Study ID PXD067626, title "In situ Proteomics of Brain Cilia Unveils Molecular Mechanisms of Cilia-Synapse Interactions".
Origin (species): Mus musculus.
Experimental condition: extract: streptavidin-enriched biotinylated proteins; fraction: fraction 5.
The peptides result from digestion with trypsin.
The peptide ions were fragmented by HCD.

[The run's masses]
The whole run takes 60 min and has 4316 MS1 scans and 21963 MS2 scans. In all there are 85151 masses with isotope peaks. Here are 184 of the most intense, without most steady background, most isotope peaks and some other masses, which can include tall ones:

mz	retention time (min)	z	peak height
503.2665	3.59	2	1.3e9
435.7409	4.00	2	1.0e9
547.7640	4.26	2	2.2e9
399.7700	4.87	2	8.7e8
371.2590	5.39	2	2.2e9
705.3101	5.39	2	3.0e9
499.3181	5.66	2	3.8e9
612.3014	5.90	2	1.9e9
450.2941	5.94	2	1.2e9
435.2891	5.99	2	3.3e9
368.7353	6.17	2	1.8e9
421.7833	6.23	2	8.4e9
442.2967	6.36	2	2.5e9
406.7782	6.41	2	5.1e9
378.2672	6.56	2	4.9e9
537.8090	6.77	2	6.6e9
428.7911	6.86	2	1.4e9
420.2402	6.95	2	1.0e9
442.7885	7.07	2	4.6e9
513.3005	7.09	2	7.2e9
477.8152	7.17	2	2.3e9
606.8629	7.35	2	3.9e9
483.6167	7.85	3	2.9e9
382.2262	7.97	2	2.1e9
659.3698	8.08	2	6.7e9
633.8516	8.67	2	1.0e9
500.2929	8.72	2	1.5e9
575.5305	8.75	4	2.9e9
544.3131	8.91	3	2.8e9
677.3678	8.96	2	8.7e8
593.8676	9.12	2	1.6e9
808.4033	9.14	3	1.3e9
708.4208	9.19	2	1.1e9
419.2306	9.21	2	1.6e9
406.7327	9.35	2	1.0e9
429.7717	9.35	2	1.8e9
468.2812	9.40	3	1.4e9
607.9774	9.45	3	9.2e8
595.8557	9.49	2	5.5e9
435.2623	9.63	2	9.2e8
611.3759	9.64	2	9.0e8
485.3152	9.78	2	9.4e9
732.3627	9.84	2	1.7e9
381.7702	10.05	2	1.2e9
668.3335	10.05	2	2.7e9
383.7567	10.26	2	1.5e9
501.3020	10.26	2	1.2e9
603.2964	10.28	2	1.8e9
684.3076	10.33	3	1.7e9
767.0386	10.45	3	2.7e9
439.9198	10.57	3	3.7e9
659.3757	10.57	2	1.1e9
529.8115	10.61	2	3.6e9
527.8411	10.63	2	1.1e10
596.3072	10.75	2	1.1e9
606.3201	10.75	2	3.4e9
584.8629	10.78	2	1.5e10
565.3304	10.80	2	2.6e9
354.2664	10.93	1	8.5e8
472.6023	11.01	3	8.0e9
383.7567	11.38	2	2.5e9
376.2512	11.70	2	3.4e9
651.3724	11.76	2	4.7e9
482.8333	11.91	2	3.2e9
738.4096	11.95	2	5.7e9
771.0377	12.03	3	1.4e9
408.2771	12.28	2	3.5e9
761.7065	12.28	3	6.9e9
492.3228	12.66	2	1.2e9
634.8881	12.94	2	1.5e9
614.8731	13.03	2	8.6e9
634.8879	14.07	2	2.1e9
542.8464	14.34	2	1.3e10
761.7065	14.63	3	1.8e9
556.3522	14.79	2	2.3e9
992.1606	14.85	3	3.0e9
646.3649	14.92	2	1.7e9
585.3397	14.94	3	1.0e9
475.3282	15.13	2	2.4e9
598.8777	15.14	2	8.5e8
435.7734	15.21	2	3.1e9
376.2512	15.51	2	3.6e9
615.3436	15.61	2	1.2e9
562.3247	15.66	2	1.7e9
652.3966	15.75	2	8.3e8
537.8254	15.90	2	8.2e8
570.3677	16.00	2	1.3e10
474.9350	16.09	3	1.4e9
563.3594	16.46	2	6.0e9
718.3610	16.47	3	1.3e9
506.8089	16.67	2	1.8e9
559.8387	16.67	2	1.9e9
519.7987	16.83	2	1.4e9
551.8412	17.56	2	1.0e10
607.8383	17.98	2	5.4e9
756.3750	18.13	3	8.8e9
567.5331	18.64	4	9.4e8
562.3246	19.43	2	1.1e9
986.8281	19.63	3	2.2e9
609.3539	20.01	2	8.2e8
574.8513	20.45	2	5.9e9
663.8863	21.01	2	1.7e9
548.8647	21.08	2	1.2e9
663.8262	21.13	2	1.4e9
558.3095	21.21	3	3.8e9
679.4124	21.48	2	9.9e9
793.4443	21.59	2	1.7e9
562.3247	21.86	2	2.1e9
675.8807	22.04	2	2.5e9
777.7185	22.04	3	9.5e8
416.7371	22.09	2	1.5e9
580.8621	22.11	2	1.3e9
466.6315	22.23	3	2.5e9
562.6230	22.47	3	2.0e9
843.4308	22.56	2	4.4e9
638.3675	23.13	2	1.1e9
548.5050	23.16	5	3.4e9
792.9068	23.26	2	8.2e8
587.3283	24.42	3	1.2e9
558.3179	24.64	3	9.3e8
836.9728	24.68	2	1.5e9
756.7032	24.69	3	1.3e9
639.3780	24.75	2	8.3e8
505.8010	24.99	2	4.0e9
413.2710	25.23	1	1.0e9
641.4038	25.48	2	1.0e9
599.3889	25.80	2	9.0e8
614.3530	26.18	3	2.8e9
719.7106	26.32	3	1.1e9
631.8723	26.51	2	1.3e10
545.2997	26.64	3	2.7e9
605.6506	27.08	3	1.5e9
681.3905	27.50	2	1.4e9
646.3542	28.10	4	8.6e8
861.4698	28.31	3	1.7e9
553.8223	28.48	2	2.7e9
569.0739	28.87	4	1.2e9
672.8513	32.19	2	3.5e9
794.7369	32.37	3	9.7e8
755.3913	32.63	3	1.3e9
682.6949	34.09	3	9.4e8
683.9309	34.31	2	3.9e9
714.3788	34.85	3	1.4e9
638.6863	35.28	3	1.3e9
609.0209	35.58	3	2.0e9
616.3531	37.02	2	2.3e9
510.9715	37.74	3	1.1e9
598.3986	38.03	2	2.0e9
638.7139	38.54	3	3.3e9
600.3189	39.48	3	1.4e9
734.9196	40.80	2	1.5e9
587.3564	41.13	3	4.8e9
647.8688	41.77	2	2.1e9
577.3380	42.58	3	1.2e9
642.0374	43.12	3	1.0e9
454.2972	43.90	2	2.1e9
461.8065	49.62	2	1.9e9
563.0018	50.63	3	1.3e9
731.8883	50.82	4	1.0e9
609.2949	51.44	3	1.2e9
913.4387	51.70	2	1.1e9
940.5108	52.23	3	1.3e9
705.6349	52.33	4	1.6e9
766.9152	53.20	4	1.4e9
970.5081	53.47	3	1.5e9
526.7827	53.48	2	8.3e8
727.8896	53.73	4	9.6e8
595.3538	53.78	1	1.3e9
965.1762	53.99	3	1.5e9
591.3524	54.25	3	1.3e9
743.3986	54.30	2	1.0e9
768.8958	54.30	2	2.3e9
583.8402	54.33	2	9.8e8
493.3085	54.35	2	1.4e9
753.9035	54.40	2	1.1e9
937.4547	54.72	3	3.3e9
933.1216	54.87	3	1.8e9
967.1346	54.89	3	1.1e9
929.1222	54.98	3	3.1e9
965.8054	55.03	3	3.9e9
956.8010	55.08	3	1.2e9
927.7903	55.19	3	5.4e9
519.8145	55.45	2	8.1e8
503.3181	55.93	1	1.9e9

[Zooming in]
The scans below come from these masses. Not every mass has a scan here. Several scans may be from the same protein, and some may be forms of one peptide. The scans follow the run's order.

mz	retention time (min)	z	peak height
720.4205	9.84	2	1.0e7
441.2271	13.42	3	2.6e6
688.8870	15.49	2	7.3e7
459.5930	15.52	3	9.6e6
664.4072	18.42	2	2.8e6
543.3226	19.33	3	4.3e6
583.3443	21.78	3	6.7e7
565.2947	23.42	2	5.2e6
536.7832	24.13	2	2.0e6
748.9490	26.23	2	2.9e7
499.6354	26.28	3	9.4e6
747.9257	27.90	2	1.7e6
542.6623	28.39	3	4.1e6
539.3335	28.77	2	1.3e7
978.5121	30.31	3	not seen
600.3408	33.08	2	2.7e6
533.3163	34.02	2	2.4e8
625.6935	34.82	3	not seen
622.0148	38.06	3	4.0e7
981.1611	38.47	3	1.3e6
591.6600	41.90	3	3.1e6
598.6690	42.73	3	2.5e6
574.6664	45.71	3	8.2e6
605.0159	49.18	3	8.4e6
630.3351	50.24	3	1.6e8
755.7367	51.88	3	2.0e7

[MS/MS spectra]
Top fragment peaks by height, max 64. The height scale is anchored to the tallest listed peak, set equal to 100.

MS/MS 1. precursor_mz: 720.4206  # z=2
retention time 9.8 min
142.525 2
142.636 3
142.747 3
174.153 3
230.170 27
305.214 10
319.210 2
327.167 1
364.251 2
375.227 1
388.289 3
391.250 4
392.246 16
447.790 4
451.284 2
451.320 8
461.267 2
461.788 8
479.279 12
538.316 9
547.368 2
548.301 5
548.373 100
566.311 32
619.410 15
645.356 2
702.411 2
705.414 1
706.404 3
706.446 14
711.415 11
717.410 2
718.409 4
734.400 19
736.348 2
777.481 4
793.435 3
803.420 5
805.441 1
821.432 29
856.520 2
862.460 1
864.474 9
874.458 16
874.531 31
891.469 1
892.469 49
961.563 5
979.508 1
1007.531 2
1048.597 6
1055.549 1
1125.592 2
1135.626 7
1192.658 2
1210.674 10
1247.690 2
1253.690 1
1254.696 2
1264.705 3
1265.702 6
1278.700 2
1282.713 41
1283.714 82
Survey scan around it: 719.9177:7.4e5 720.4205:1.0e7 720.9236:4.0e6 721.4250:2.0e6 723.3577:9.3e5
Fragment assignments:
| m/z | ion |
|---|---|
| 451.320 | y1 +K(+304.21) |
| 548.373 | y2 +P |
| 619.410 | y3 +A |
| 706.446 | y4 +S |
| 777.481 | y5 +A |
| 874.531 | y6 +P |
| 961.563 | y7 +S |
| 1048.597 | y8 +S |
| 392.246 | b1 +(+304.21)-S |
| 479.279 | b2 +S |
| 566.311 | b3 +S |
| 734.400 | b5 +PA |
| 821.432 | b6 +S |
| 892.469 | b7 +A |
| 856.520 | y6-H2O |
| 461.267 | b2-H2O |
| 548.301 | b3-H2O |
| 645.356 | b4-H2O |
| 803.420 | b6-H2O |
| 874.458 | b7-H2O |
| 364.251 | a1 |
| 451.284 | a2 |
| 538.316 | a3 |
| 706.404 | a5 |
| 793.435 | a6 |
| 864.474 | a7 |
| 711.415 | parent-H2O^2 |
| 327.167 | int. PASA |
| 305.214 | cleaved tag |
Hits: {"(+304.21)-SSSPASAPK(+304.21)": 0.99}

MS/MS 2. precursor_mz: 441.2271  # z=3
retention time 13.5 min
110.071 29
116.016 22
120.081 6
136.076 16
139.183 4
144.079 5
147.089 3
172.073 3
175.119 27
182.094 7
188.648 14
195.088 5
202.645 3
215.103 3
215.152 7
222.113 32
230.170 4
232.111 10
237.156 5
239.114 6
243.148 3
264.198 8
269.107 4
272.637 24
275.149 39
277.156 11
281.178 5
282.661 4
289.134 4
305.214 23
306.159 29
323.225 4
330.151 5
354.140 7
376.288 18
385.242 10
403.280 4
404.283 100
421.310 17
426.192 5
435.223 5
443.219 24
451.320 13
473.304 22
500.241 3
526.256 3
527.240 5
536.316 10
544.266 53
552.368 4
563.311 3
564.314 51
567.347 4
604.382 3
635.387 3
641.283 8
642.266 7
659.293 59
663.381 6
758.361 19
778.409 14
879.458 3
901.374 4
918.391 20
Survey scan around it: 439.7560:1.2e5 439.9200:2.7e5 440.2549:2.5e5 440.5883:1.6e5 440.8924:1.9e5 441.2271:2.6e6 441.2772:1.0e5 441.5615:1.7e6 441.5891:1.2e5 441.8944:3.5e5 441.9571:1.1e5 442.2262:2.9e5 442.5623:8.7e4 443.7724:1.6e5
Fragment assignments:
| m/z | ion |
|---|---|
| 175.119 | y1 +R |
| 306.159 | y2 +M |
| 443.219 | y3 +H |
| 222.113 | y3^2 |
| 544.266 | y4 +T |
| 272.637 | y4^2 |
| 659.293 | y5 +D |
| 330.151 | y5^2 |
| 758.361 | y6 +V |
| 918.391 | y7 +C(+57.02) |
| 404.283 | b1 +(+304.21)-V |
| 564.314 | b2 +C(+57.02) |
| 663.381 | b3 +V |
| 778.409 | b4 +D |
| 879.458 | b5 +T |
| 289.134 | y2-NH3 |
| 426.192 | y3-NH3 |
| 526.256 | y4-H2O |
| 527.240 | y4-NH3 |
| 641.283 | y5-H2O |
| 642.266 | y5-NH3 |
| 901.374 | y7-NH3 |
| 376.288 | a1 |
| 536.316 | a2 |
| 635.387 | a3 |
| 435.223 | parent-H2O^3 |
| 215.103 | int. VD |
| 239.114 | int. TH |
| 269.107 | int. HM |
| 354.140 | int. DTH |
| 110.071 | immonium H |
| 305.214 | cleaved tag |
Hits: {"(+304.21)-VC(+57.02)VDTHMR": 0.99}

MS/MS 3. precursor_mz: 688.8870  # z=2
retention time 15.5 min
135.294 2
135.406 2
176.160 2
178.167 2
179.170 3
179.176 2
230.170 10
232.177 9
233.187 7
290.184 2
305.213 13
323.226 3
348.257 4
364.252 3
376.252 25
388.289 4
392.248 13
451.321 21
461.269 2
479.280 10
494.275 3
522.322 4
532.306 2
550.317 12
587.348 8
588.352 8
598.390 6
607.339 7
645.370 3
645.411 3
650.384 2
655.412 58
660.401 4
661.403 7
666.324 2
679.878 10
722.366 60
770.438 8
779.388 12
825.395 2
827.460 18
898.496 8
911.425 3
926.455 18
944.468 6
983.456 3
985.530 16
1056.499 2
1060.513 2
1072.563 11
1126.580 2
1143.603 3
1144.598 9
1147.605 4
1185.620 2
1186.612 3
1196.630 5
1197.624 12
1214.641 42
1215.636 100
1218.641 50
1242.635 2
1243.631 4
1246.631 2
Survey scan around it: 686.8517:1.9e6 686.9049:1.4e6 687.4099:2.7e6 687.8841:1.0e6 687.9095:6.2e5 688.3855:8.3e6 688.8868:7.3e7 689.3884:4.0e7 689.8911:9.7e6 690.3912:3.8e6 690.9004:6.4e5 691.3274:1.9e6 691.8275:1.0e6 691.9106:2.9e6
Fragment assignments:
| m/z | ion |
|---|---|
| 451.321 | y1 +K(+304.21) |
| 598.390 | y2 +F |
| 655.412 | y3 +G |
| 770.438 | y4 +D |
| 827.460 | y5 +G |
| 898.496 | y6 +A |
| 985.530 | y7 +S |
| 392.248 | b1 +(+304.21)-S |
| 479.280 | b2 +S |
| 550.317 | b3 +A |
| 607.339 | b4 +G |
| 722.366 | b5 +D |
| 779.388 | b6 +G |
| 926.455 | b7 +F |
| 461.269 | b2-H2O |
| 532.306 | b3-H2O |
| 364.252 | a1 |
| 522.322 | a3 |
| 679.878 | parent-H2O^2 |
| 305.213 | cleaved tag |
Hits: {"(+304.21)-SSAGDGFK(+304.21)": 0.99}

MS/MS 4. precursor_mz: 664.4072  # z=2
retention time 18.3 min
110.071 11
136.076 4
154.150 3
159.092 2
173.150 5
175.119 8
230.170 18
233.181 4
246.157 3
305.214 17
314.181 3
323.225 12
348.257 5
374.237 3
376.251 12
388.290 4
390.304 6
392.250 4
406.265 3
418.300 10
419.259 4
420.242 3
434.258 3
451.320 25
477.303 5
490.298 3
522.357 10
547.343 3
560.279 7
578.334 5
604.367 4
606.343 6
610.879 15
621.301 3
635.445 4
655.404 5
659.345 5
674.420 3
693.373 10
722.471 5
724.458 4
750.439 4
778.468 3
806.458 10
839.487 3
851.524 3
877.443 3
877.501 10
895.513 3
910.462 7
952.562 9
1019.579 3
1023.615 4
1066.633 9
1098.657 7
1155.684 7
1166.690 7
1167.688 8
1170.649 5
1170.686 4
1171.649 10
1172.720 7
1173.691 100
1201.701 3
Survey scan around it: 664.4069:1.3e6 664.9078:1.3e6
Fragment assignments:
| m/z | ion |
|---|---|
| 451.320 | y1 +K(+304.21) |
| 522.357 | y2 +A |
| 635.445 | y3 +L |
| 851.524 | y5 +SE |
| 952.562 | y6 +T |
| 376.251 | b1 +(+304.21)-A |
| 477.303 | b2 +T |
| 693.373 | b4 +SE |
| 806.458 | b5 +L |
| 877.501 | b6 +A |
| 348.257 | a1 |
| 778.468 | a5 |
| 655.404 | parent-H2O^2 |
| 305.214 | cleaved tag |
Hits: {"(+304.21)-ATSELAK(+304.21)": 0.80, "(+304.21)-ATESLAK(+304.21)": 0.10}

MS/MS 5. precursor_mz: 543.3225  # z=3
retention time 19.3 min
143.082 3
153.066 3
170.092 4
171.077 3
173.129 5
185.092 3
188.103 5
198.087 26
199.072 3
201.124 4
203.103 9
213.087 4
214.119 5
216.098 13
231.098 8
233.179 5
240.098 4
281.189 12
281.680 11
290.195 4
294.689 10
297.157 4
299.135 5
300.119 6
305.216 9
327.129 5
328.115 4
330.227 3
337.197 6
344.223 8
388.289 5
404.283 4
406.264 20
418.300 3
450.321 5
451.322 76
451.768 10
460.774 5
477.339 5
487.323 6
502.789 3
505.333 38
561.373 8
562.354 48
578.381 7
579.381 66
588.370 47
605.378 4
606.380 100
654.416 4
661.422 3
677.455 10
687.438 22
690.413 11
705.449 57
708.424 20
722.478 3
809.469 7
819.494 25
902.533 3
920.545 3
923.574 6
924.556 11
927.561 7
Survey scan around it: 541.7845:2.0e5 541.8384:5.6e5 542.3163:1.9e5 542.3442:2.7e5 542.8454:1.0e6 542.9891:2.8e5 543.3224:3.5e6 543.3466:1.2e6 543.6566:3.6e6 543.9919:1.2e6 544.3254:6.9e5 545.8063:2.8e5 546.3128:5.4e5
Fragment assignments:
| m/z | ion |
|---|---|
| 451.322 | y1 +K(+304.21) |
| 579.381 | y2 +Q |
| 290.195 | y2^2 |
| 708.424 | y3 +E |
| 809.469 | y4 +T |
| 406.264 | b1 +(+304.21)-T |
| 505.333 | b2 +V |
| 606.380 | b3 +T |
| 705.449 | b4 +V |
| 819.494 | b5 +N |
| 920.545 | b6 +T |
| 561.373 | y2-H2O |
| 562.354 | y2-NH3 |
| 281.680 | y2-NH3^2 |
| 690.413 | y3-H2O |
| 502.789 | y6-H2O^2 |
| 487.323 | b2-H2O |
| 588.370 | b3-H2O |
| 687.438 | b4-H2O |
| 902.533 | b6-H2O |
| 477.339 | a2 |
| 578.381 | a3 |
| 677.455 | a4 |
| 173.129 | int. VT-CO |
| 188.103 | int. NT-CO |
| 198.087 | int. NT-H2O |
| 201.124 | int. VT |
| 203.103 | int. TE-CO |
| 213.087 | int. TE-H2O |
| 214.119 | int. VN |
| 216.098 | int. NT |
| 231.098 | int. TE |
| 305.216 | cleaved tag |
Hits: {"(+304.21)-TVTVNTEQK(+304.21)": 0.99}

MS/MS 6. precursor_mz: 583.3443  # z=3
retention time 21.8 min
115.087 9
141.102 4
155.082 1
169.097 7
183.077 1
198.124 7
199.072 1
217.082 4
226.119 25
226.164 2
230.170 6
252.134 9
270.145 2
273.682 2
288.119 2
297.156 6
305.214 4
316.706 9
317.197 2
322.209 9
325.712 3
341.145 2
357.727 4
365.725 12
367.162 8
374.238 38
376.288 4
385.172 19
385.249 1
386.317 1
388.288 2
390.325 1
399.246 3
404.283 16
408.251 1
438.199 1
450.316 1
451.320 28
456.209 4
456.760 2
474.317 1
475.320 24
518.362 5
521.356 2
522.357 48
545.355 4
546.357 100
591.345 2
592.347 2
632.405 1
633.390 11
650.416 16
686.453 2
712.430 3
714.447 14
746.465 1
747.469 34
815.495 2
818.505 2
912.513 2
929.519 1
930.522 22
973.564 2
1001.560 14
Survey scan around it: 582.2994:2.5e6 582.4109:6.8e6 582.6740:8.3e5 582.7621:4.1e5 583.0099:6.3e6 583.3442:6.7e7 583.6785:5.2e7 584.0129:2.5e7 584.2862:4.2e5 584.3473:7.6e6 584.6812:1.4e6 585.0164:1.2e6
Fragment assignments:
| m/z | ion |
|---|---|
| 451.320 | y1 +K(+304.21) |
| 226.164 | y1^2 |
| 522.357 | y2 +A |
| 650.416 | y3 +Q |
| 325.712 | y3^2 |
| 747.469 | y4 +P |
| 374.238 | y4^2 |
| 818.505 | y5 +A |
| 404.283 | b1 +(+304.21)-V |
| 475.320 | b2 +A |
| 546.357 | b3 +A |
| 714.447 | b5 +PA |
| 815.495 | b6 +T |
| 930.522 | b7 +D |
| 1001.560 | b8 +A |
| 632.405 | y3-H2O |
| 633.390 | y3-NH3 |
| 317.197 | y3-NH3^2 |
| 365.725 | y4-NH3^2 |
| 912.513 | b7-H2O |
| 376.288 | a1 |
| 518.362 | a3 |
| 686.453 | a5 |
| 973.564 | a8 |
| 141.102 | int. AP-CO |
| 169.097 | int. AP |
| 198.124 | int. PQ-CO |
| 199.072 | int. TD-H2O |
| 217.082 | int. TD |
| 226.119 | int. PQ |
| 252.134 | int. PAT-H2O |
| 270.145 | int. PAT |
| 288.119 | int. ATD |
| 297.156 | int. APQ |
| 385.172 | int. PATD |
| 456.209 | int. PATDA |
| 305.214 | cleaved tag |
Hits: {"(+304.21)-VAAPATDAPQAK(+304.21)": 0.99}

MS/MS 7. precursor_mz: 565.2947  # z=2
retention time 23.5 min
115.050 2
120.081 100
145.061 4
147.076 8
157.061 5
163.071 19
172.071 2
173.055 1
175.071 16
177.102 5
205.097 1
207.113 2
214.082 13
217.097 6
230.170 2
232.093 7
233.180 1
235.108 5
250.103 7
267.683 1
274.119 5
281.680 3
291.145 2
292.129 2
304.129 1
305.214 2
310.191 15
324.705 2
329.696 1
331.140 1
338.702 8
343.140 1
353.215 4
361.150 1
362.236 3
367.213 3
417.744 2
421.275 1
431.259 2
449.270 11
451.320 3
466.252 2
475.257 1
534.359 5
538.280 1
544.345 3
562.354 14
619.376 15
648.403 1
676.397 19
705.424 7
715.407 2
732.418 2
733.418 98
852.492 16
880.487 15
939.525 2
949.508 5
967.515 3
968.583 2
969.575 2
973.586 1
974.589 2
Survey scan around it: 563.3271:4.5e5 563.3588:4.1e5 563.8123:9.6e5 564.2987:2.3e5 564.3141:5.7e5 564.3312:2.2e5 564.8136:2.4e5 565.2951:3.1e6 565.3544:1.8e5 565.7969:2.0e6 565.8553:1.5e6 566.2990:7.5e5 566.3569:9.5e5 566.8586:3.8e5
Fragment assignments:
| m/z | ion |
|---|---|
| 163.071 | y2 +SG |
| 250.103 | y3 +S |
| 362.236 | b1 +(+304.21)-G |
| 449.270 | b2 +S |
| 562.354 | b3 +L |
| 619.376 | b4 +G |
| 676.397 | b5 +G |
| 733.418 | b6 +G |
| 880.487 | b7 +F |
| 967.515 | b8 +S |
| 145.061 | y2-H2O |
| 232.093 | y3-H2O |
| 431.259 | b2-H2O |
| 544.345 | b3-H2O |
| 715.407 | b6-H2O |
| 949.508 | b8-H2O |
| 421.275 | a2 |
| 534.359 | a3 |
| 648.403 | a5 |
| 705.424 | a6 |
| 852.492 | a7 |
| 939.525 | a8 |
| 115.050 | int. GG |
| 147.076 | int. SS-CO |
| 157.061 | int. SS-H2O |
| 172.071 | int. GGG |
| 175.071 | int. SS |
| 177.102 | int. GF-CO |
| 205.097 | int. GF |
| 207.113 | int. FS-CO |
| 217.097 | int. FS-H2O |
| 235.108 | int. FS |
| 274.119 | int. GFS-H2O |
| 292.129 | int. GFS |
| 120.081 | immonium F |
| 305.214 | cleaved tag |
Hits: {"(+304.21)-GSLGGGFSSG": 0.99}

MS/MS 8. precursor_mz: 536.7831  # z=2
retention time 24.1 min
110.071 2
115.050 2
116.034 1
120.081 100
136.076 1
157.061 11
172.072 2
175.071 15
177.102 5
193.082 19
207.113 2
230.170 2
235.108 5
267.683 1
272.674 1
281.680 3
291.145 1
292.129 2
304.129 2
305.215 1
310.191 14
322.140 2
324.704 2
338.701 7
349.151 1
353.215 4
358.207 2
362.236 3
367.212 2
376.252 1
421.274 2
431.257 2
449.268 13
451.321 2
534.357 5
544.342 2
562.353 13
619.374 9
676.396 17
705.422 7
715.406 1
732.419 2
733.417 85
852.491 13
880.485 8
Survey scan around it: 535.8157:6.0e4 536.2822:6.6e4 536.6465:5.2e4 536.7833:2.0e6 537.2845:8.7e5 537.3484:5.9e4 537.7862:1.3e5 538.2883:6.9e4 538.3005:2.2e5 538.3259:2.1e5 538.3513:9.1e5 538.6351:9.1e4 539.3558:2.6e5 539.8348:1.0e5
Against scan 7, the neutral mass is about 57.02 Da lighter. The peaks in common include that scan's b1, b2, b3, b4, b5, b6 and b7. Shifted by that mass: that scan's y3 to 193.082 (y2 here).
Fragment assignments:
| m/z | ion |
|---|---|
| 193.082 | y2 +SS |
| 362.236 | b1 +(+304.21)-G |
| 449.268 | b2 +S |
| 562.353 | b3 +L |
| 619.374 | b4 +G |
| 676.396 | b5 +G |
| 733.417 | b6 +G |
| 880.485 | b7 +F |
| 175.071 | y2-H2O |
| 322.140 | y3-H2O |
| 431.257 | b2-H2O |
| 544.342 | b3-H2O |
| 715.406 | b6-H2O |
| 421.274 | a2 |
| 534.357 | a3 |
| 705.422 | a6 |
| 852.491 | a7 |
| 115.050 | int. GG |
| 172.072 | int. GGG |
| 207.113 | int. FS-CO |
| 235.108 | int. FS |
| 292.129 | int. GFS |
| 349.151 | int. GGFS |
| 120.081 | immonium F |
| 305.215 | cleaved tag |
Hits: {"(+304.21)-GSLGGGFSS": 0.99}

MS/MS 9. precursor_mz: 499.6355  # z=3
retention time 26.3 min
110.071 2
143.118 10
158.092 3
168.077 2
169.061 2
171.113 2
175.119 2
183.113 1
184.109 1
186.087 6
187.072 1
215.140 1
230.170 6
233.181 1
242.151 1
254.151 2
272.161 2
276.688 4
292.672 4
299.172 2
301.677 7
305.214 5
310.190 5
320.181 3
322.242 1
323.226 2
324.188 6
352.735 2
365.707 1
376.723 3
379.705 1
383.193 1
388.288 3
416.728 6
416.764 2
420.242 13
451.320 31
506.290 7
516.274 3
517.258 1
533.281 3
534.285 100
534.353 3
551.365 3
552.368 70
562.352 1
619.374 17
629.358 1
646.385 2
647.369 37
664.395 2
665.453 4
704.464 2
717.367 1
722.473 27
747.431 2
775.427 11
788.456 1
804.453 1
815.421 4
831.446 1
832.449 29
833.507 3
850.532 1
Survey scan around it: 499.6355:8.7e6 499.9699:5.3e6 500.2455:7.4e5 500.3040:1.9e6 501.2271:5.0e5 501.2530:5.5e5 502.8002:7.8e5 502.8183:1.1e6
Fragment assignments:
| m/z | ion |
|---|---|
| 451.320 | y1 +K(+304.21) |
| 552.368 | y2 +T |
| 276.688 | y2^2 |
| 665.453 | y3 +I |
| 722.473 | y4 +G |
| 850.532 | y5 +Q |
| 420.242 | b1 +(+304.21)-D |
| 534.285 | b2 +N |
| 647.369 | b3 +I |
| 775.427 | b4 +Q |
| 832.449 | b5 +G |
| 534.353 | y2-H2O |
| 704.464 | y4-H2O |
| 352.735 | y4-H2O^2 |
| 833.507 | y5-NH3 |
| 416.764 | y5-H2O^2 |
| 516.274 | b2-H2O |
| 517.258 | b2-NH3 |
| 629.358 | b3-H2O |
| 815.421 | b5-NH3 |
| 506.290 | a2 |
| 619.374 | a3 |
| 747.431 | a4 |
| 804.453 | a5 |
| 143.118 | int. GI-CO |
| 158.092 | int. QG-CO |
| 171.113 | int. GI |
| 186.087 | int. QG |
| 215.140 | int. IT |
| 242.151 | int. IQ |
| 254.151 | int. GIT-H2O |
| 272.161 | int. GIT |
| 299.172 | int. IQG |
| 305.214 | cleaved tag |
Hits: {"(+304.21)-DNIQGITK(+304.21)": 0.99}

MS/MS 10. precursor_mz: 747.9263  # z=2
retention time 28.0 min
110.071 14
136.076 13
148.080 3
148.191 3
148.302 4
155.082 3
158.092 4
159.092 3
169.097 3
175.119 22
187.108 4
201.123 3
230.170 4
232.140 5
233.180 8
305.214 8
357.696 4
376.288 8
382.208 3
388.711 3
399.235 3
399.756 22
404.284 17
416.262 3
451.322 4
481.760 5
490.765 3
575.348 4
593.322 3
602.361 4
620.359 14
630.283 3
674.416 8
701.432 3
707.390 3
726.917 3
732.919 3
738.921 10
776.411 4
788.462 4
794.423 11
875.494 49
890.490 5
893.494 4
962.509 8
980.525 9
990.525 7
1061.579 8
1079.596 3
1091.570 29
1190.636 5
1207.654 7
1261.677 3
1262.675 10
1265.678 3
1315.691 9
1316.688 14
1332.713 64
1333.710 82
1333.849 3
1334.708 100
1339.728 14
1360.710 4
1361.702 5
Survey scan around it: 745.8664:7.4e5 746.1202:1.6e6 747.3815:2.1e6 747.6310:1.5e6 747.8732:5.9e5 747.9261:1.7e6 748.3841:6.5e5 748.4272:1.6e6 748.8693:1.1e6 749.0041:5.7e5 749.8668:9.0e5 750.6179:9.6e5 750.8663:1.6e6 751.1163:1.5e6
Fragment assignments:
| m/z | ion |
|---|---|
| 175.119 | y1 +R |
| 416.262 | y3 +QL |
| 602.361 | y5 +SV |
| 701.432 | y6 +V |
| 788.462 | y7 +S |
| 875.494 | y8 +S |
| 990.525 | y9 +D |
| 1091.570 | y10 +T |
| 404.284 | b1 +(+304.21)-V |
| 620.359 | b3 +TD |
| 707.390 | b4 +S |
| 794.423 | b5 +S |
| 893.494 | b6 +V |
| 980.525 | b7 +S |
| 1079.596 | b8 +V |
| 1207.654 | b9 +Q |
| 158.092 | y1-NH3 |
| 399.235 | y3-NH3 |
| 776.411 | b5-H2O |
| 962.509 | b7-H2O |
| 1061.579 | b8-H2O |
| 1190.636 | b9-NH3 |
| 376.288 | a1 |
| 738.921 | parent-H2O^2 |
| 305.214 | cleaved tag |
Hits: {"(+304.21)-VTDSSVSVQLR": 0.99}

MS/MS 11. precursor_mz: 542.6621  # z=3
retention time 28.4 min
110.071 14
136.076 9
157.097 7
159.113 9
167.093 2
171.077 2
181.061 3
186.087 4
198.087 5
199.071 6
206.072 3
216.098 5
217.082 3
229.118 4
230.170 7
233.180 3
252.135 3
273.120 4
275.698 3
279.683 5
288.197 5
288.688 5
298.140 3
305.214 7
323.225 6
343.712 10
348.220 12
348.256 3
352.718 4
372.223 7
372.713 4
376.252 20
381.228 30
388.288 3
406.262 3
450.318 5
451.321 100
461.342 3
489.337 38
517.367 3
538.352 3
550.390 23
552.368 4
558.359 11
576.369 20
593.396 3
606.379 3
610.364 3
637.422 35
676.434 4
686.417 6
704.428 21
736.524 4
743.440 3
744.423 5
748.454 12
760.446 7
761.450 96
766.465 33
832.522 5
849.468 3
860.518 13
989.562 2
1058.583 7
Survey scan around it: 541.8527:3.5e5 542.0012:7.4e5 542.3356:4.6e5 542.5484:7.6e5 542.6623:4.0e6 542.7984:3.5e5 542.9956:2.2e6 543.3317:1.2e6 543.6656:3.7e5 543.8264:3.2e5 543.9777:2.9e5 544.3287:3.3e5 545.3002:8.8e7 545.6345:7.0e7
Fragment assignments:
| m/z | ion |
|---|---|
| 451.321 | y1 +K(+304.21) |
| 550.390 | y2 +V |
| 275.698 | y2^2 |
| 637.422 | y3 +S |
| 766.465 | y4 +E |
| 376.252 | b1 +(+304.21)-A |
| 489.337 | b2 +I |
| 576.369 | b3 +S |
| 704.428 | b4 +Q |
| 761.450 | b5 +G |
| 860.518 | b6 +V |
| 989.562 | b7 +E |
| 748.454 | y4-H2O |
| 558.359 | b3-H2O |
| 686.417 | b4-H2O |
| 743.440 | b5-H2O |
| 744.423 | b5-NH3 |
| 1058.583 | b8-H2O |
| 348.256 | a1 |
| 461.342 | a2 |
| 676.434 | a4 |
| 832.522 | a6 |
| 157.097 | int. GV |
| 186.087 | int. QG |
| 198.087 | int. SQ-H2O |
| 199.071 | int. ES-H2O |
| 216.098 | int. SQ |
| 217.082 | int. ES |
| 229.118 | int. VE |
| 273.120 | int. SQG |
| 305.214 | cleaved tag |
Hits: {"(+304.21)-AISQGVESVK(+304.21)": 0.99}

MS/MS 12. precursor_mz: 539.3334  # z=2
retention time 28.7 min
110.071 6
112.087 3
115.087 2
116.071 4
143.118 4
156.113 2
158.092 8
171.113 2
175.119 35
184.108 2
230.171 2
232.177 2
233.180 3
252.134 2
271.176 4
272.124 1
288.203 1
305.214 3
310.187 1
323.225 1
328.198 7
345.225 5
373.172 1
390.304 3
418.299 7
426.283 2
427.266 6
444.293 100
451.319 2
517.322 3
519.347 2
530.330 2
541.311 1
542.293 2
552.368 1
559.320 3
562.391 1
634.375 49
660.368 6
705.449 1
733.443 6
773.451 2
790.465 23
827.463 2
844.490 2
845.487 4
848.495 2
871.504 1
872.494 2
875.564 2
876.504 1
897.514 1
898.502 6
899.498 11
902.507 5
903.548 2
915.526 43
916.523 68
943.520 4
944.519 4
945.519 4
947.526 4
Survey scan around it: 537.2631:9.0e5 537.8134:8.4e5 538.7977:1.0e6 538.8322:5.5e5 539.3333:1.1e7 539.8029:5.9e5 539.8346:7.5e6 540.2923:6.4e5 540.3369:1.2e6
Fragment assignments:
| m/z | ion |
|---|---|
| 175.119 | y1 +R |
| 288.203 | y2 +I |
| 345.225 | y3 +G |
| 444.293 | y4 +V |
| 559.320 | y5 +D |
| 660.368 | y6 +T |
| 418.299 | b1 +(+304.21)-L |
| 519.347 | b2 +T |
| 634.375 | b3 +D |
| 733.443 | b4 +V |
| 790.465 | b5 +G |
| 903.548 | b6 +I |
| 158.092 | y1-NH3 |
| 271.176 | y2-NH3 |
| 328.198 | y3-NH3 |
| 426.283 | y4-H2O |
| 427.266 | y4-NH3 |
| 541.311 | y5-H2O |
| 542.293 | y5-NH3 |
| 390.304 | a1 |
| 705.449 | a4 |
| 530.330 | parent-H2O^2 |
| 143.118 | int. GI-CO |
| 171.113 | int. GI |
| 272.124 | int. DVG |
| 373.172 | int. TDVG |
| 112.087 | immonium R-NH3 |
| 305.214 | cleaved tag |
Hits: {"(+304.21)-LTDVGIR": 0.95}

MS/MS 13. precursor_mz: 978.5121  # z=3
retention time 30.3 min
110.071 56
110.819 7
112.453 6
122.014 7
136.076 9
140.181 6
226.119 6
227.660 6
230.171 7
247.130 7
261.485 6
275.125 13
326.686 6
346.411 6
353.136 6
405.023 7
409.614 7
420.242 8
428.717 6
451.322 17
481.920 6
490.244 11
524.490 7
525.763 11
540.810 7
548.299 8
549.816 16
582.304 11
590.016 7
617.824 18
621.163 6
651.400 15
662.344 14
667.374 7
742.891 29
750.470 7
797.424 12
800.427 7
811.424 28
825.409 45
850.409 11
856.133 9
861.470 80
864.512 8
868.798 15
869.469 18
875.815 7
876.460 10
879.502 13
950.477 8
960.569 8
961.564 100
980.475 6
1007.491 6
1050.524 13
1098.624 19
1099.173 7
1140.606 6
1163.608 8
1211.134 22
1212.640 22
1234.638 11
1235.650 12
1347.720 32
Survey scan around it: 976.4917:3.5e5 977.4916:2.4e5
Fragment assignments: none
Hits: unknown

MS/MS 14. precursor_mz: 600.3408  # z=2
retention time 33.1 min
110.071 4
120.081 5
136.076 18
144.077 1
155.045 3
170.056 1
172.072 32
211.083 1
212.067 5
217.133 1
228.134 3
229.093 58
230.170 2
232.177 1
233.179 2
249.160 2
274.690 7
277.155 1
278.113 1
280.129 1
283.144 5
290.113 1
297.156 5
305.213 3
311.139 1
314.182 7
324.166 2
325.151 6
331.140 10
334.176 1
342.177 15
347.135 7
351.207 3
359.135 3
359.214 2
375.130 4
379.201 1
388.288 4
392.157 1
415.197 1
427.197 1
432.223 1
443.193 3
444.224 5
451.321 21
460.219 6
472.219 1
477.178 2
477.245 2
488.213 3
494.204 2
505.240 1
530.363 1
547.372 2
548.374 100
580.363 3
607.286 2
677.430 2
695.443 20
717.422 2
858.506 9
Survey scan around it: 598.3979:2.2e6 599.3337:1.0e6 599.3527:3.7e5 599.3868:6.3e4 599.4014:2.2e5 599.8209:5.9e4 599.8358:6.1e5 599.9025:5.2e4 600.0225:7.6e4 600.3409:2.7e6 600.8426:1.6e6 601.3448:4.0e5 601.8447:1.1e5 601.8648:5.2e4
Fragment assignments:
| m/z | ion |
|---|---|
| 451.321 | y1 +K(+304.21) |
| 548.374 | y2 +P |
| 695.443 | y3 +F |
| 858.506 | y4 +Y |
| 172.072 | b2 +NG |
| 229.093 | b3 +G |
| 342.177 | b4 +L |
| 505.240 | b5 +Y |
| 530.363 | y2-H2O |
| 677.430 | y3-H2O |
| 155.045 | b2-NH3 |
| 211.083 | b3-H2O |
| 212.067 | b3-NH3 |
| 324.166 | b4-H2O |
| 325.151 | b4-NH3 |
| 488.213 | b5-NH3 |
| 144.077 | a2 |
| 314.182 | a4 |
| 477.245 | a5 |
| 228.134 | int. GGL |
| 249.160 | int. LY-CO |
| 277.155 | int. LY |
| 283.144 | int. YF-CO |
| 311.139 | int. YF |
| 334.176 | int. GLY |
| 120.081 | immonium F |
| 136.076 | immonium Y |
| 305.213 | cleaved tag |
Hits: {"NGGLYFPK(+304.21)": 0.99}

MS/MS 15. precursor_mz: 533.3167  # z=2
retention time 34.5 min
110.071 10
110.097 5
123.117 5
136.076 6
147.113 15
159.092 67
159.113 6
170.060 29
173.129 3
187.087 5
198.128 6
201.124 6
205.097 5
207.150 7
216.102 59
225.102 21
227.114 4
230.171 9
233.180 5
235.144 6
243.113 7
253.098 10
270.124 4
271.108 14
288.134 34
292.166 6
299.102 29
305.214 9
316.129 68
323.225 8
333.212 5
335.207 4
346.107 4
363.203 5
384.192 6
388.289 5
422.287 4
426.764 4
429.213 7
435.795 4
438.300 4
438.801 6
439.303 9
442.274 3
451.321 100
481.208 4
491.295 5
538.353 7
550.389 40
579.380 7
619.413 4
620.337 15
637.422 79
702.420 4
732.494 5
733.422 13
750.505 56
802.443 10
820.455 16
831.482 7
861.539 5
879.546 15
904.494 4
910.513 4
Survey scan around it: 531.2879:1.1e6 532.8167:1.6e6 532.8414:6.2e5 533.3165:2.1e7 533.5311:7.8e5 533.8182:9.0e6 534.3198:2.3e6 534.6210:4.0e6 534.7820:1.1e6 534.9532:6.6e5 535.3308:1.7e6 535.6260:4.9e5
Fragment assignments: none
Hits: none found

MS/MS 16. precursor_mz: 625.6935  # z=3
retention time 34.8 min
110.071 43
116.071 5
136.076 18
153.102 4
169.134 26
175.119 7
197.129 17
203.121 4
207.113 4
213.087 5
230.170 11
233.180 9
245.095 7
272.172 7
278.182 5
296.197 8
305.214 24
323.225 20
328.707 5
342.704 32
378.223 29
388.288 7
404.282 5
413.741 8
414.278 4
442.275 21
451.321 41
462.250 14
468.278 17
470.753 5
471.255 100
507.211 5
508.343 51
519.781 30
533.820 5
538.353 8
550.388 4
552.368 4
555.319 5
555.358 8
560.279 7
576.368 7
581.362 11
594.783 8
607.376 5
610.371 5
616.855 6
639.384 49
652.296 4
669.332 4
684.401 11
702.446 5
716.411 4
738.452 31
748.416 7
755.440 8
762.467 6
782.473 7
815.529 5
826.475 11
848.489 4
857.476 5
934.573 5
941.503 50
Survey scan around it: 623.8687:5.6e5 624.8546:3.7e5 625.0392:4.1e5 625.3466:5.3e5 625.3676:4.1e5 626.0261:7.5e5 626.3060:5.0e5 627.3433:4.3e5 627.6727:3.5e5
Fragment assignments:
| m/z | ion |
|---|---|
| 451.321 | y1 +K(+304.21) |
| 508.343 | y2 +G |
| 639.384 | y3 +M |
| 738.452 | y4 +V |
| 934.573 | y6 +PV |
| 442.275 | b1 +(+304.21)-H |
| 555.358 | b2 +L |
| 278.182 | b2^2 |
| 684.401 | b3 +E |
| 342.704 | b3^2 |
| 755.440 | b4 +A |
| 378.223 | b4^2 |
| 826.475 | b5 +A |
| 413.741 | b5^2 |
| 941.503 | b6 +D |
| 471.255 | b6^2 |
| 519.781 | b7^2 +P |
| 462.250 | b6-H2O^2 |
| 414.278 | a1 |
| 169.134 | int. PV-CO |
| 197.129 | int. PV |
| 213.087 | int. DP |
| 296.197 | int. PVV |
| 110.071 | immonium H |
| 305.214 | cleaved tag |
Hits: {"(+304.21)-HLEAADPVVMGK(+304.21)": 0.99}

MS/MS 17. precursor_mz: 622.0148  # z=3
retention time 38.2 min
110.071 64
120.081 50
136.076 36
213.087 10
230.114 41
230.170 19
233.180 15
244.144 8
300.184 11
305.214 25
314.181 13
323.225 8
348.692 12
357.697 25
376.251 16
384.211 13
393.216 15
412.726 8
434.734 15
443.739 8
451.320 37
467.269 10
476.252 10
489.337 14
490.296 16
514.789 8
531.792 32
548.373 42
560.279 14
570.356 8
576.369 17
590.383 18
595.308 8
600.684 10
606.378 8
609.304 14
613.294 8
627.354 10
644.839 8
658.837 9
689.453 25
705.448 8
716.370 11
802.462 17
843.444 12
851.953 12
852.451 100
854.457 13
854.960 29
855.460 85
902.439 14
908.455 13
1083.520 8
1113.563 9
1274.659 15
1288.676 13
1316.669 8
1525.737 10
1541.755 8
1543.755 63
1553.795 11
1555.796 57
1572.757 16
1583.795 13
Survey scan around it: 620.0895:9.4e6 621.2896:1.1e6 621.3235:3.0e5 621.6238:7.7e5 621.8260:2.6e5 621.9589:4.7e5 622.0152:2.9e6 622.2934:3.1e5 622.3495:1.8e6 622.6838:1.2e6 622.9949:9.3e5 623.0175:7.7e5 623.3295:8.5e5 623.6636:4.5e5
Fragment assignments: none
Hits: unidentified

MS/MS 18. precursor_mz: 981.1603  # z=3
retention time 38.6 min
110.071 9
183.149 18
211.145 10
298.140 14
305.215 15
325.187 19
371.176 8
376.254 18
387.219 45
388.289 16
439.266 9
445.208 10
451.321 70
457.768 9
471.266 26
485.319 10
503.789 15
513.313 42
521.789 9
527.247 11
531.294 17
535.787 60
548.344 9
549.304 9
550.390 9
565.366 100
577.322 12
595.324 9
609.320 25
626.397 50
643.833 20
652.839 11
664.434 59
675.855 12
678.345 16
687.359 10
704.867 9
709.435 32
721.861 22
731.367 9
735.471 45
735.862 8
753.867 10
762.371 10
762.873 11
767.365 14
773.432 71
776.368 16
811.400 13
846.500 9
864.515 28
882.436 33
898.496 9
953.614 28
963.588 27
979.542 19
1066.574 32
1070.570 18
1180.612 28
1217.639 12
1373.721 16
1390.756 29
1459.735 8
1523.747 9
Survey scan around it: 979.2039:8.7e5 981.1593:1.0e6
Fragment assignments:
| m/z | ion |
|---|---|
| 451.321 | y1 +K(+304.21) |
| 565.366 | y2 +N |
| 664.434 | y3 +V |
| 735.471 | y4 +A |
| 864.515 | y5 +E |
| 979.542 | y6 +D |
| 1066.574 | y7 +S |
| 1180.612 | y8 +N |
| 1390.756 | y10 +PL |
| 376.254 | b1 +(+304.21)-A |
| 513.313 | b2 +H |
| 626.397 | b3 +I |
| 773.432 | b4 +M(+15.99) |
| 387.219 | b4^2 |
| 471.266 | b6^2 +PA |
| 1070.570 | b7 +E |
| 535.787 | b7^2 |
| 1217.639 | b8 +F |
| 609.320 | b8^2 |
| 652.839 | b9^2 +S |
| 776.368 | b11^2 +SC(+57.02) |
| 548.344 | y2-NH3 |
| 846.500 | y5-H2O |
| 1373.721 | y10-NH3 |
| 709.435 | b4-CH4SO |
| 643.833 | b9-H2O^2 |
| 767.365 | b11-H2O^2 |
| 485.319 | a2 |
| 183.149 | int. PL-CO |
| 211.145 | int. PL |
| 298.140 | int. PAE |
| 325.187 | int. PLN |
| 371.176 | int. C(+57.02)PL |
| 445.208 | int. PAEF |
| 527.247 | int. PLNSD |
| 110.071 | immonium H |
| 305.215 | cleaved tag |
Hits: {"(+304.21)-AHIM(+15.99)PAEFSSC(+57.02)PLNSDEAVNK(+304.21)": 0.99}

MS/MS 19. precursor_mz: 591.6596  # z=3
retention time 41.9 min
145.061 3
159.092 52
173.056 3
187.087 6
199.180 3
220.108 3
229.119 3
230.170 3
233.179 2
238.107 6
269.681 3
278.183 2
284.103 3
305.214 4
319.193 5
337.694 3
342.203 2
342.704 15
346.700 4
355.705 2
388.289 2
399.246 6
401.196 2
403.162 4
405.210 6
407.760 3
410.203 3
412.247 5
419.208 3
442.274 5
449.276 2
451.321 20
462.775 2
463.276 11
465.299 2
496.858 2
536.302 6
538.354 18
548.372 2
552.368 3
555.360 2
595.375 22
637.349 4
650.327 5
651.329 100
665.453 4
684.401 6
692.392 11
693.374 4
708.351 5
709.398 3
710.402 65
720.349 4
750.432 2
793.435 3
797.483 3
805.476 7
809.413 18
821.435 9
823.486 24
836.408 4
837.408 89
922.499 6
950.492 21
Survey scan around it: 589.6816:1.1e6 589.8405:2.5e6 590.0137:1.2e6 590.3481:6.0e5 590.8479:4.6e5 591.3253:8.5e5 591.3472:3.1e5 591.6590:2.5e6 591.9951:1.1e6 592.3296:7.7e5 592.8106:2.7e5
Fragment assignments:
| m/z | ion |
|---|---|
| 451.321 | y1 +K(+304.21) |
| 538.354 | y2 +S |
| 269.681 | y2^2 |
| 595.375 | y3 +G |
| 710.402 | y4 +N(+0.98) |
| 355.705 | y4^2 |
| 823.486 | y5 +L |
| 412.247 | y5^2 |
| 536.302 | b3 +(+304.21)-SGS |
| 651.329 | b4 +D |
| 837.408 | b5 +W |
| 950.492 | b6 +I |
| 692.392 | y4-H2O |
| 693.374 | y4-NH3 |
| 346.700 | y4-H2O^2 |
| 805.476 | y5-H2O |
| 809.413 | a5 |
| 922.499 | a6 |
| 145.061 | int. GS |
| 173.056 | int. N(+0.98)G |
| 229.119 | int. LN(+0.98) |
| 342.203 | int. ILN(+0.98) |
| 159.092 | immonium W |
| 305.214 | cleaved tag |
Hits: {"(+304.21)-SGSDWILN(+0.98)GSK(+304.21)": 0.99}

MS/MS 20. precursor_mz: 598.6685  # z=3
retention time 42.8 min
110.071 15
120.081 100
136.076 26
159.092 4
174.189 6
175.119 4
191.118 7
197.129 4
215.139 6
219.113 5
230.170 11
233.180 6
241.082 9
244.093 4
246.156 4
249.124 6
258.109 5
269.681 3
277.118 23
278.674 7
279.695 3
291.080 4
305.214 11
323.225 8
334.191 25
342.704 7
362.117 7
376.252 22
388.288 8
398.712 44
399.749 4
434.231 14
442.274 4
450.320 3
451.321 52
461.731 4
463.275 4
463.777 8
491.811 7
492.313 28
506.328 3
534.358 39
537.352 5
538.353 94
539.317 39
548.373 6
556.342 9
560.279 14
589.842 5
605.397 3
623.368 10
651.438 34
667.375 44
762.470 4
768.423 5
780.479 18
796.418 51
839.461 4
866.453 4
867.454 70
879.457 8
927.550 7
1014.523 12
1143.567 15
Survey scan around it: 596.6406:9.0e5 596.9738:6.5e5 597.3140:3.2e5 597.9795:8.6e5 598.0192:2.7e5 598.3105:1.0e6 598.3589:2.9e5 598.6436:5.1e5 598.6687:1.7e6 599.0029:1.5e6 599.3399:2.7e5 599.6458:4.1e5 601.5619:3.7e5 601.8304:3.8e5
Fragment assignments:
| m/z | ion |
|---|---|
| 451.321 | y1 +K(+304.21) |
| 538.353 | y2 +S |
| 269.681 | y2^2 |
| 651.438 | y3 +I |
| 780.479 | y4 +E |
| 927.550 | y5 +F |
| 376.252 | b1 +(+304.21)-A |
| 539.317 | b2 +Y |
| 667.375 | b3 +Q |
| 796.418 | b4 +E |
| 867.454 | b5 +A |
| 1014.523 | b6 +F |
| 1143.567 | b7 +E |
| 762.470 | y4-H2O |
| 768.423 | a4 |
| 839.461 | a5 |
| 191.118 | int. AF-CO |
| 219.113 | int. AF |
| 249.124 | int. FE-CO |
| 258.109 | int. QE |
| 277.118 | int. FE |
| 120.081 | immonium F |
| 136.076 | immonium Y |
| 305.214 | cleaved tag |
Hits: {"(+304.21)-AYQEAFEISK(+304.21)": 0.99}

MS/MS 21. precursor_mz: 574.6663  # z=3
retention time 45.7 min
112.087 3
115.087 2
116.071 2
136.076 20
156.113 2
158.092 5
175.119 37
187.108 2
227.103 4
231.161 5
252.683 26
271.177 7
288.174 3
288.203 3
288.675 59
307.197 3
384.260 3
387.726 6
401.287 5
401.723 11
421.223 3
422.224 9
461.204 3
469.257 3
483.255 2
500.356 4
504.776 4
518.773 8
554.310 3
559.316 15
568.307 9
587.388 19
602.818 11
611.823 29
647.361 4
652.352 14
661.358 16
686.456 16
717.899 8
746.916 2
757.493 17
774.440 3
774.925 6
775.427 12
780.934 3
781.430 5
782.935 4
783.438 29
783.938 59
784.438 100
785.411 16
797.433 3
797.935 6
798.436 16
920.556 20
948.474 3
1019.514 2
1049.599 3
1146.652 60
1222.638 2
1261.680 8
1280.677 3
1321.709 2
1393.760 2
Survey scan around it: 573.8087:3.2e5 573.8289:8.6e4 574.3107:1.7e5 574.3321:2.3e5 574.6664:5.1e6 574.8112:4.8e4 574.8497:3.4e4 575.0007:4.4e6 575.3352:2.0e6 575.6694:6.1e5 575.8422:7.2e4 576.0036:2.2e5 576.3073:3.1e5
Fragment assignments: none
Hits: no reliable match

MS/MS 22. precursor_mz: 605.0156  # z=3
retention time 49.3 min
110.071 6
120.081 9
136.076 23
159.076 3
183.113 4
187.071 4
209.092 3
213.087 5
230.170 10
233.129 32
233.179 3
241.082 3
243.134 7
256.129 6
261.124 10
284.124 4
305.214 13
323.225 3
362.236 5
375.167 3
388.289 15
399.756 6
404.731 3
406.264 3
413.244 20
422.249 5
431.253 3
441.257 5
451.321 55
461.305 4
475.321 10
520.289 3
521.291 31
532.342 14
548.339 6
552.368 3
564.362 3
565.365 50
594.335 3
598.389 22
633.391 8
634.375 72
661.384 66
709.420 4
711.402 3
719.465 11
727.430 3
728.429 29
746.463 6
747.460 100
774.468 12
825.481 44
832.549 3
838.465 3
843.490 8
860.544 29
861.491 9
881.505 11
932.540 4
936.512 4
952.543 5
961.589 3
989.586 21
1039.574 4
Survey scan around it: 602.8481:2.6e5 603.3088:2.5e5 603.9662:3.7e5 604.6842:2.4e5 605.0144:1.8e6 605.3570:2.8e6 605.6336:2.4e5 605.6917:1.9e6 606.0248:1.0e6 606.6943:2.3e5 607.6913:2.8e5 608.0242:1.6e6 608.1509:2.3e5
Fragment assignments:
| m/z | ion |
|---|---|
| 451.321 | y1 +K(+304.21) |
| 598.389 | y2 +F |
| 727.430 | y3 +E |
| 881.505 | y5 +AT(-18.01) |
| 441.257 | y5^2 |
| 952.543 | y6 +A |
| 1039.574 | y7 +S |
| 520.289 | y7^2 |
| 362.236 | b1 +(+304.21)-G |
| 475.321 | b2 +L |
| 532.342 | b3 +G |
| 661.384 | b4 +E |
| 774.468 | b5 +I |
| 932.540 | b7 +SA |
| 709.420 | y3-H2O |
| 843.490 | b6-H2O |
| 633.391 | a4 |
| 284.124 | int. AT(-18.01)E |
| 120.081 | immonium F |
| 305.214 | cleaved tag |
Hits: {"(+304.21)-GLGEISAAT(-18.01)EFK(+304.21)": 0.85}

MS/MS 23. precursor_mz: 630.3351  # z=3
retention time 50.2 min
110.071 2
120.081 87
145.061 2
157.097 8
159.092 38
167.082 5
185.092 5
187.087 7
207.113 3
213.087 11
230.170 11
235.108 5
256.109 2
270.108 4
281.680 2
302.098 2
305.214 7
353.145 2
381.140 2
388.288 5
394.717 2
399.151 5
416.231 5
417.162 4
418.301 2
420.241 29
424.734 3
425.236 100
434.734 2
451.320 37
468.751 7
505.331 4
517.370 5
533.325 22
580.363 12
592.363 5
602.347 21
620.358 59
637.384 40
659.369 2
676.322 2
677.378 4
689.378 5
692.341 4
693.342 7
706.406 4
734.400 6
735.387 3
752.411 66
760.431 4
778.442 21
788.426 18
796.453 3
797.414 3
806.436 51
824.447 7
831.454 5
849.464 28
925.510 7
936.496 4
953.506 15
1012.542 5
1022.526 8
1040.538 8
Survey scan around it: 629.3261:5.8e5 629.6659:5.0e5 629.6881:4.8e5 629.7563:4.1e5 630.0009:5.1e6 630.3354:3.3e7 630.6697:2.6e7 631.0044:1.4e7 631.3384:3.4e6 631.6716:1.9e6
Fragment assignments:
| m/z | ion |
|---|---|
| 451.320 | y1 +K(+304.21) |
| 580.363 | y2 +E |
| 637.384 | y3 +G |
| 752.411 | y4 +N(+0.98) |
| 849.464 | y5 +P |
| 425.236 | y5^2 |
| 936.496 | y6 +S |
| 468.751 | y6^2 |
| 735.387 | y10^2 |
| 420.241 | b1 +(+304.21)-D |
| 533.325 | b2 +I |
| 620.358 | b3 +S |
| 806.436 | b4 +W |
| 953.506 | b5 +F |
| 1040.538 | b6 +S |
| 281.680 | y2-H2O^2 |
| 734.400 | y4-H2O |
| 831.454 | y5-H2O |
| 416.231 | y5-H2O^2 |
| 602.347 | b3-H2O |
| 788.426 | b4-H2O |
| 1022.526 | b6-H2O |
| 505.331 | a2 |
| 592.363 | a3 |
| 778.442 | a4 |
| 925.510 | a5 |
| 1012.542 | a6 |
| 157.097 | int. SP-CO |
| 167.082 | int. SP-H2O |
| 185.092 | int. SP |
| 207.113 | int. FS-CO |
| 213.087 | int. PN(+0.98) |
| 235.108 | int. FS |
| 270.108 | int. PN(+0.98)G |
| 302.098 | int. N(+0.98)GE |
| 399.151 | int. PN(+0.98)GE |
| 120.081 | immonium F |
| 159.092 | immonium W |
| 305.214 | cleaved tag |
Hits: {"(+304.21)-DISWFSPN(+0.98)GEK(+304.21)": 0.99}

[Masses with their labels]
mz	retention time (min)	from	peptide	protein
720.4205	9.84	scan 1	(+304.21)-SSSPASAPK(+304.21)	Ncam1
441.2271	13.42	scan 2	(+304.21)-VC(+57.02)VDTHMR	Fbn1 (or a close relative)
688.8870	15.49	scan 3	(+304.21)-SSAGDGFK(+304.21)	Scp2
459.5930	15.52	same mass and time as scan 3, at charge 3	(+304.21)-SSAGDGFK(+304.21)	Scp2
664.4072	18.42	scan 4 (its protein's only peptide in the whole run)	(+304.21)-ATSELAK(+304.21) (uncertain)	Vps13d, if the peptide is right (rests on one peptide)
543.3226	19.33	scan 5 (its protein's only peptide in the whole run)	(+304.21)-TVTVNTEQK(+304.21)	Mylk (rests on one peptide)
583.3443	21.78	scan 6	(+304.21)-VAAPATDAPQAK(+304.21)	Ncam1
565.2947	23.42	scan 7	(+304.21)-GSLGGGFSSG	KRT10 of Homo sapiens (or a close relative), a contaminant
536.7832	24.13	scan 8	(+304.21)-GSLGGGFSS	KRT10 of Homo sapiens (or a close relative), a contaminant
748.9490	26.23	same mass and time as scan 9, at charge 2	(+304.21)-DNIQGITK(+304.21)	H4c1
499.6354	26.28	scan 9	(+304.21)-DNIQGITK(+304.21)	H4c1
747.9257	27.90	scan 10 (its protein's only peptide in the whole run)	(+304.21)-VTDSSVSVQLR	Nccrp1 (rests on one peptide)
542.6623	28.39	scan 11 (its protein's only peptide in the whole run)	(+304.21)-AISQGVESVK(+304.21)	Timm44 (rests on one peptide)
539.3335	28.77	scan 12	(+304.21)-LTDVGIR	Acadl (or a close relative)
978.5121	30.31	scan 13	no label	-
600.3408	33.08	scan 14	NGGLYFPK(+304.21)	Gatm
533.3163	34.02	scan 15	no label	-
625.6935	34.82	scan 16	(+304.21)-HLEAADPVVMGK(+304.21)	Ogdh
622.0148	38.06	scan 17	no label	-
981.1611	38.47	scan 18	(+304.21)-AHIM(+15.99)PAEFSSC(+57.02)PLNSDEAVNK(+304.21)	Ester hydrolase C11orf54 homolog (Q91V76)
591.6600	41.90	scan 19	(+304.21)-SGSDWILN(+0.98)GSK(+304.21)	Acadl
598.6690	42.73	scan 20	(+304.21)-AYQEAFEISK(+304.21)	Ywhaz (or a close relative)
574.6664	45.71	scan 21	no label	-
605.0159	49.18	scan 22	(+304.21)-GLGEISAAT(-18.01)EFK(+304.21)	Ncam1
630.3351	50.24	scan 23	(+304.21)-DISWFSPN(+0.98)GEK(+304.21)	Ncam1
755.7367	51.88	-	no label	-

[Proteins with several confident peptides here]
- Scans 1, 6, 22 and 23: 4 peptides of Neural cell adhesion molecule 1 (Ncam1, P13595). These scans cover residues 51-61, 584-595, 885-893 and 963-974 of its 1115 residues.
- Scans 7 and 8: 2 peptides of Keratin, type I cytoskeletal 10 (KRT10, P13645, Homo sapiens), a common contaminant. These scans cover residues 41-50 of its 584 residues.
- Scans 12 and 19: 2 peptides of Long-chain specific acyl-CoA dehydrogenase, mitochondrial (Acadl, P51174). These scans cover residues 44-50 and 191-201 of its 430 residues. 1 of the peptides could also come from a close relative.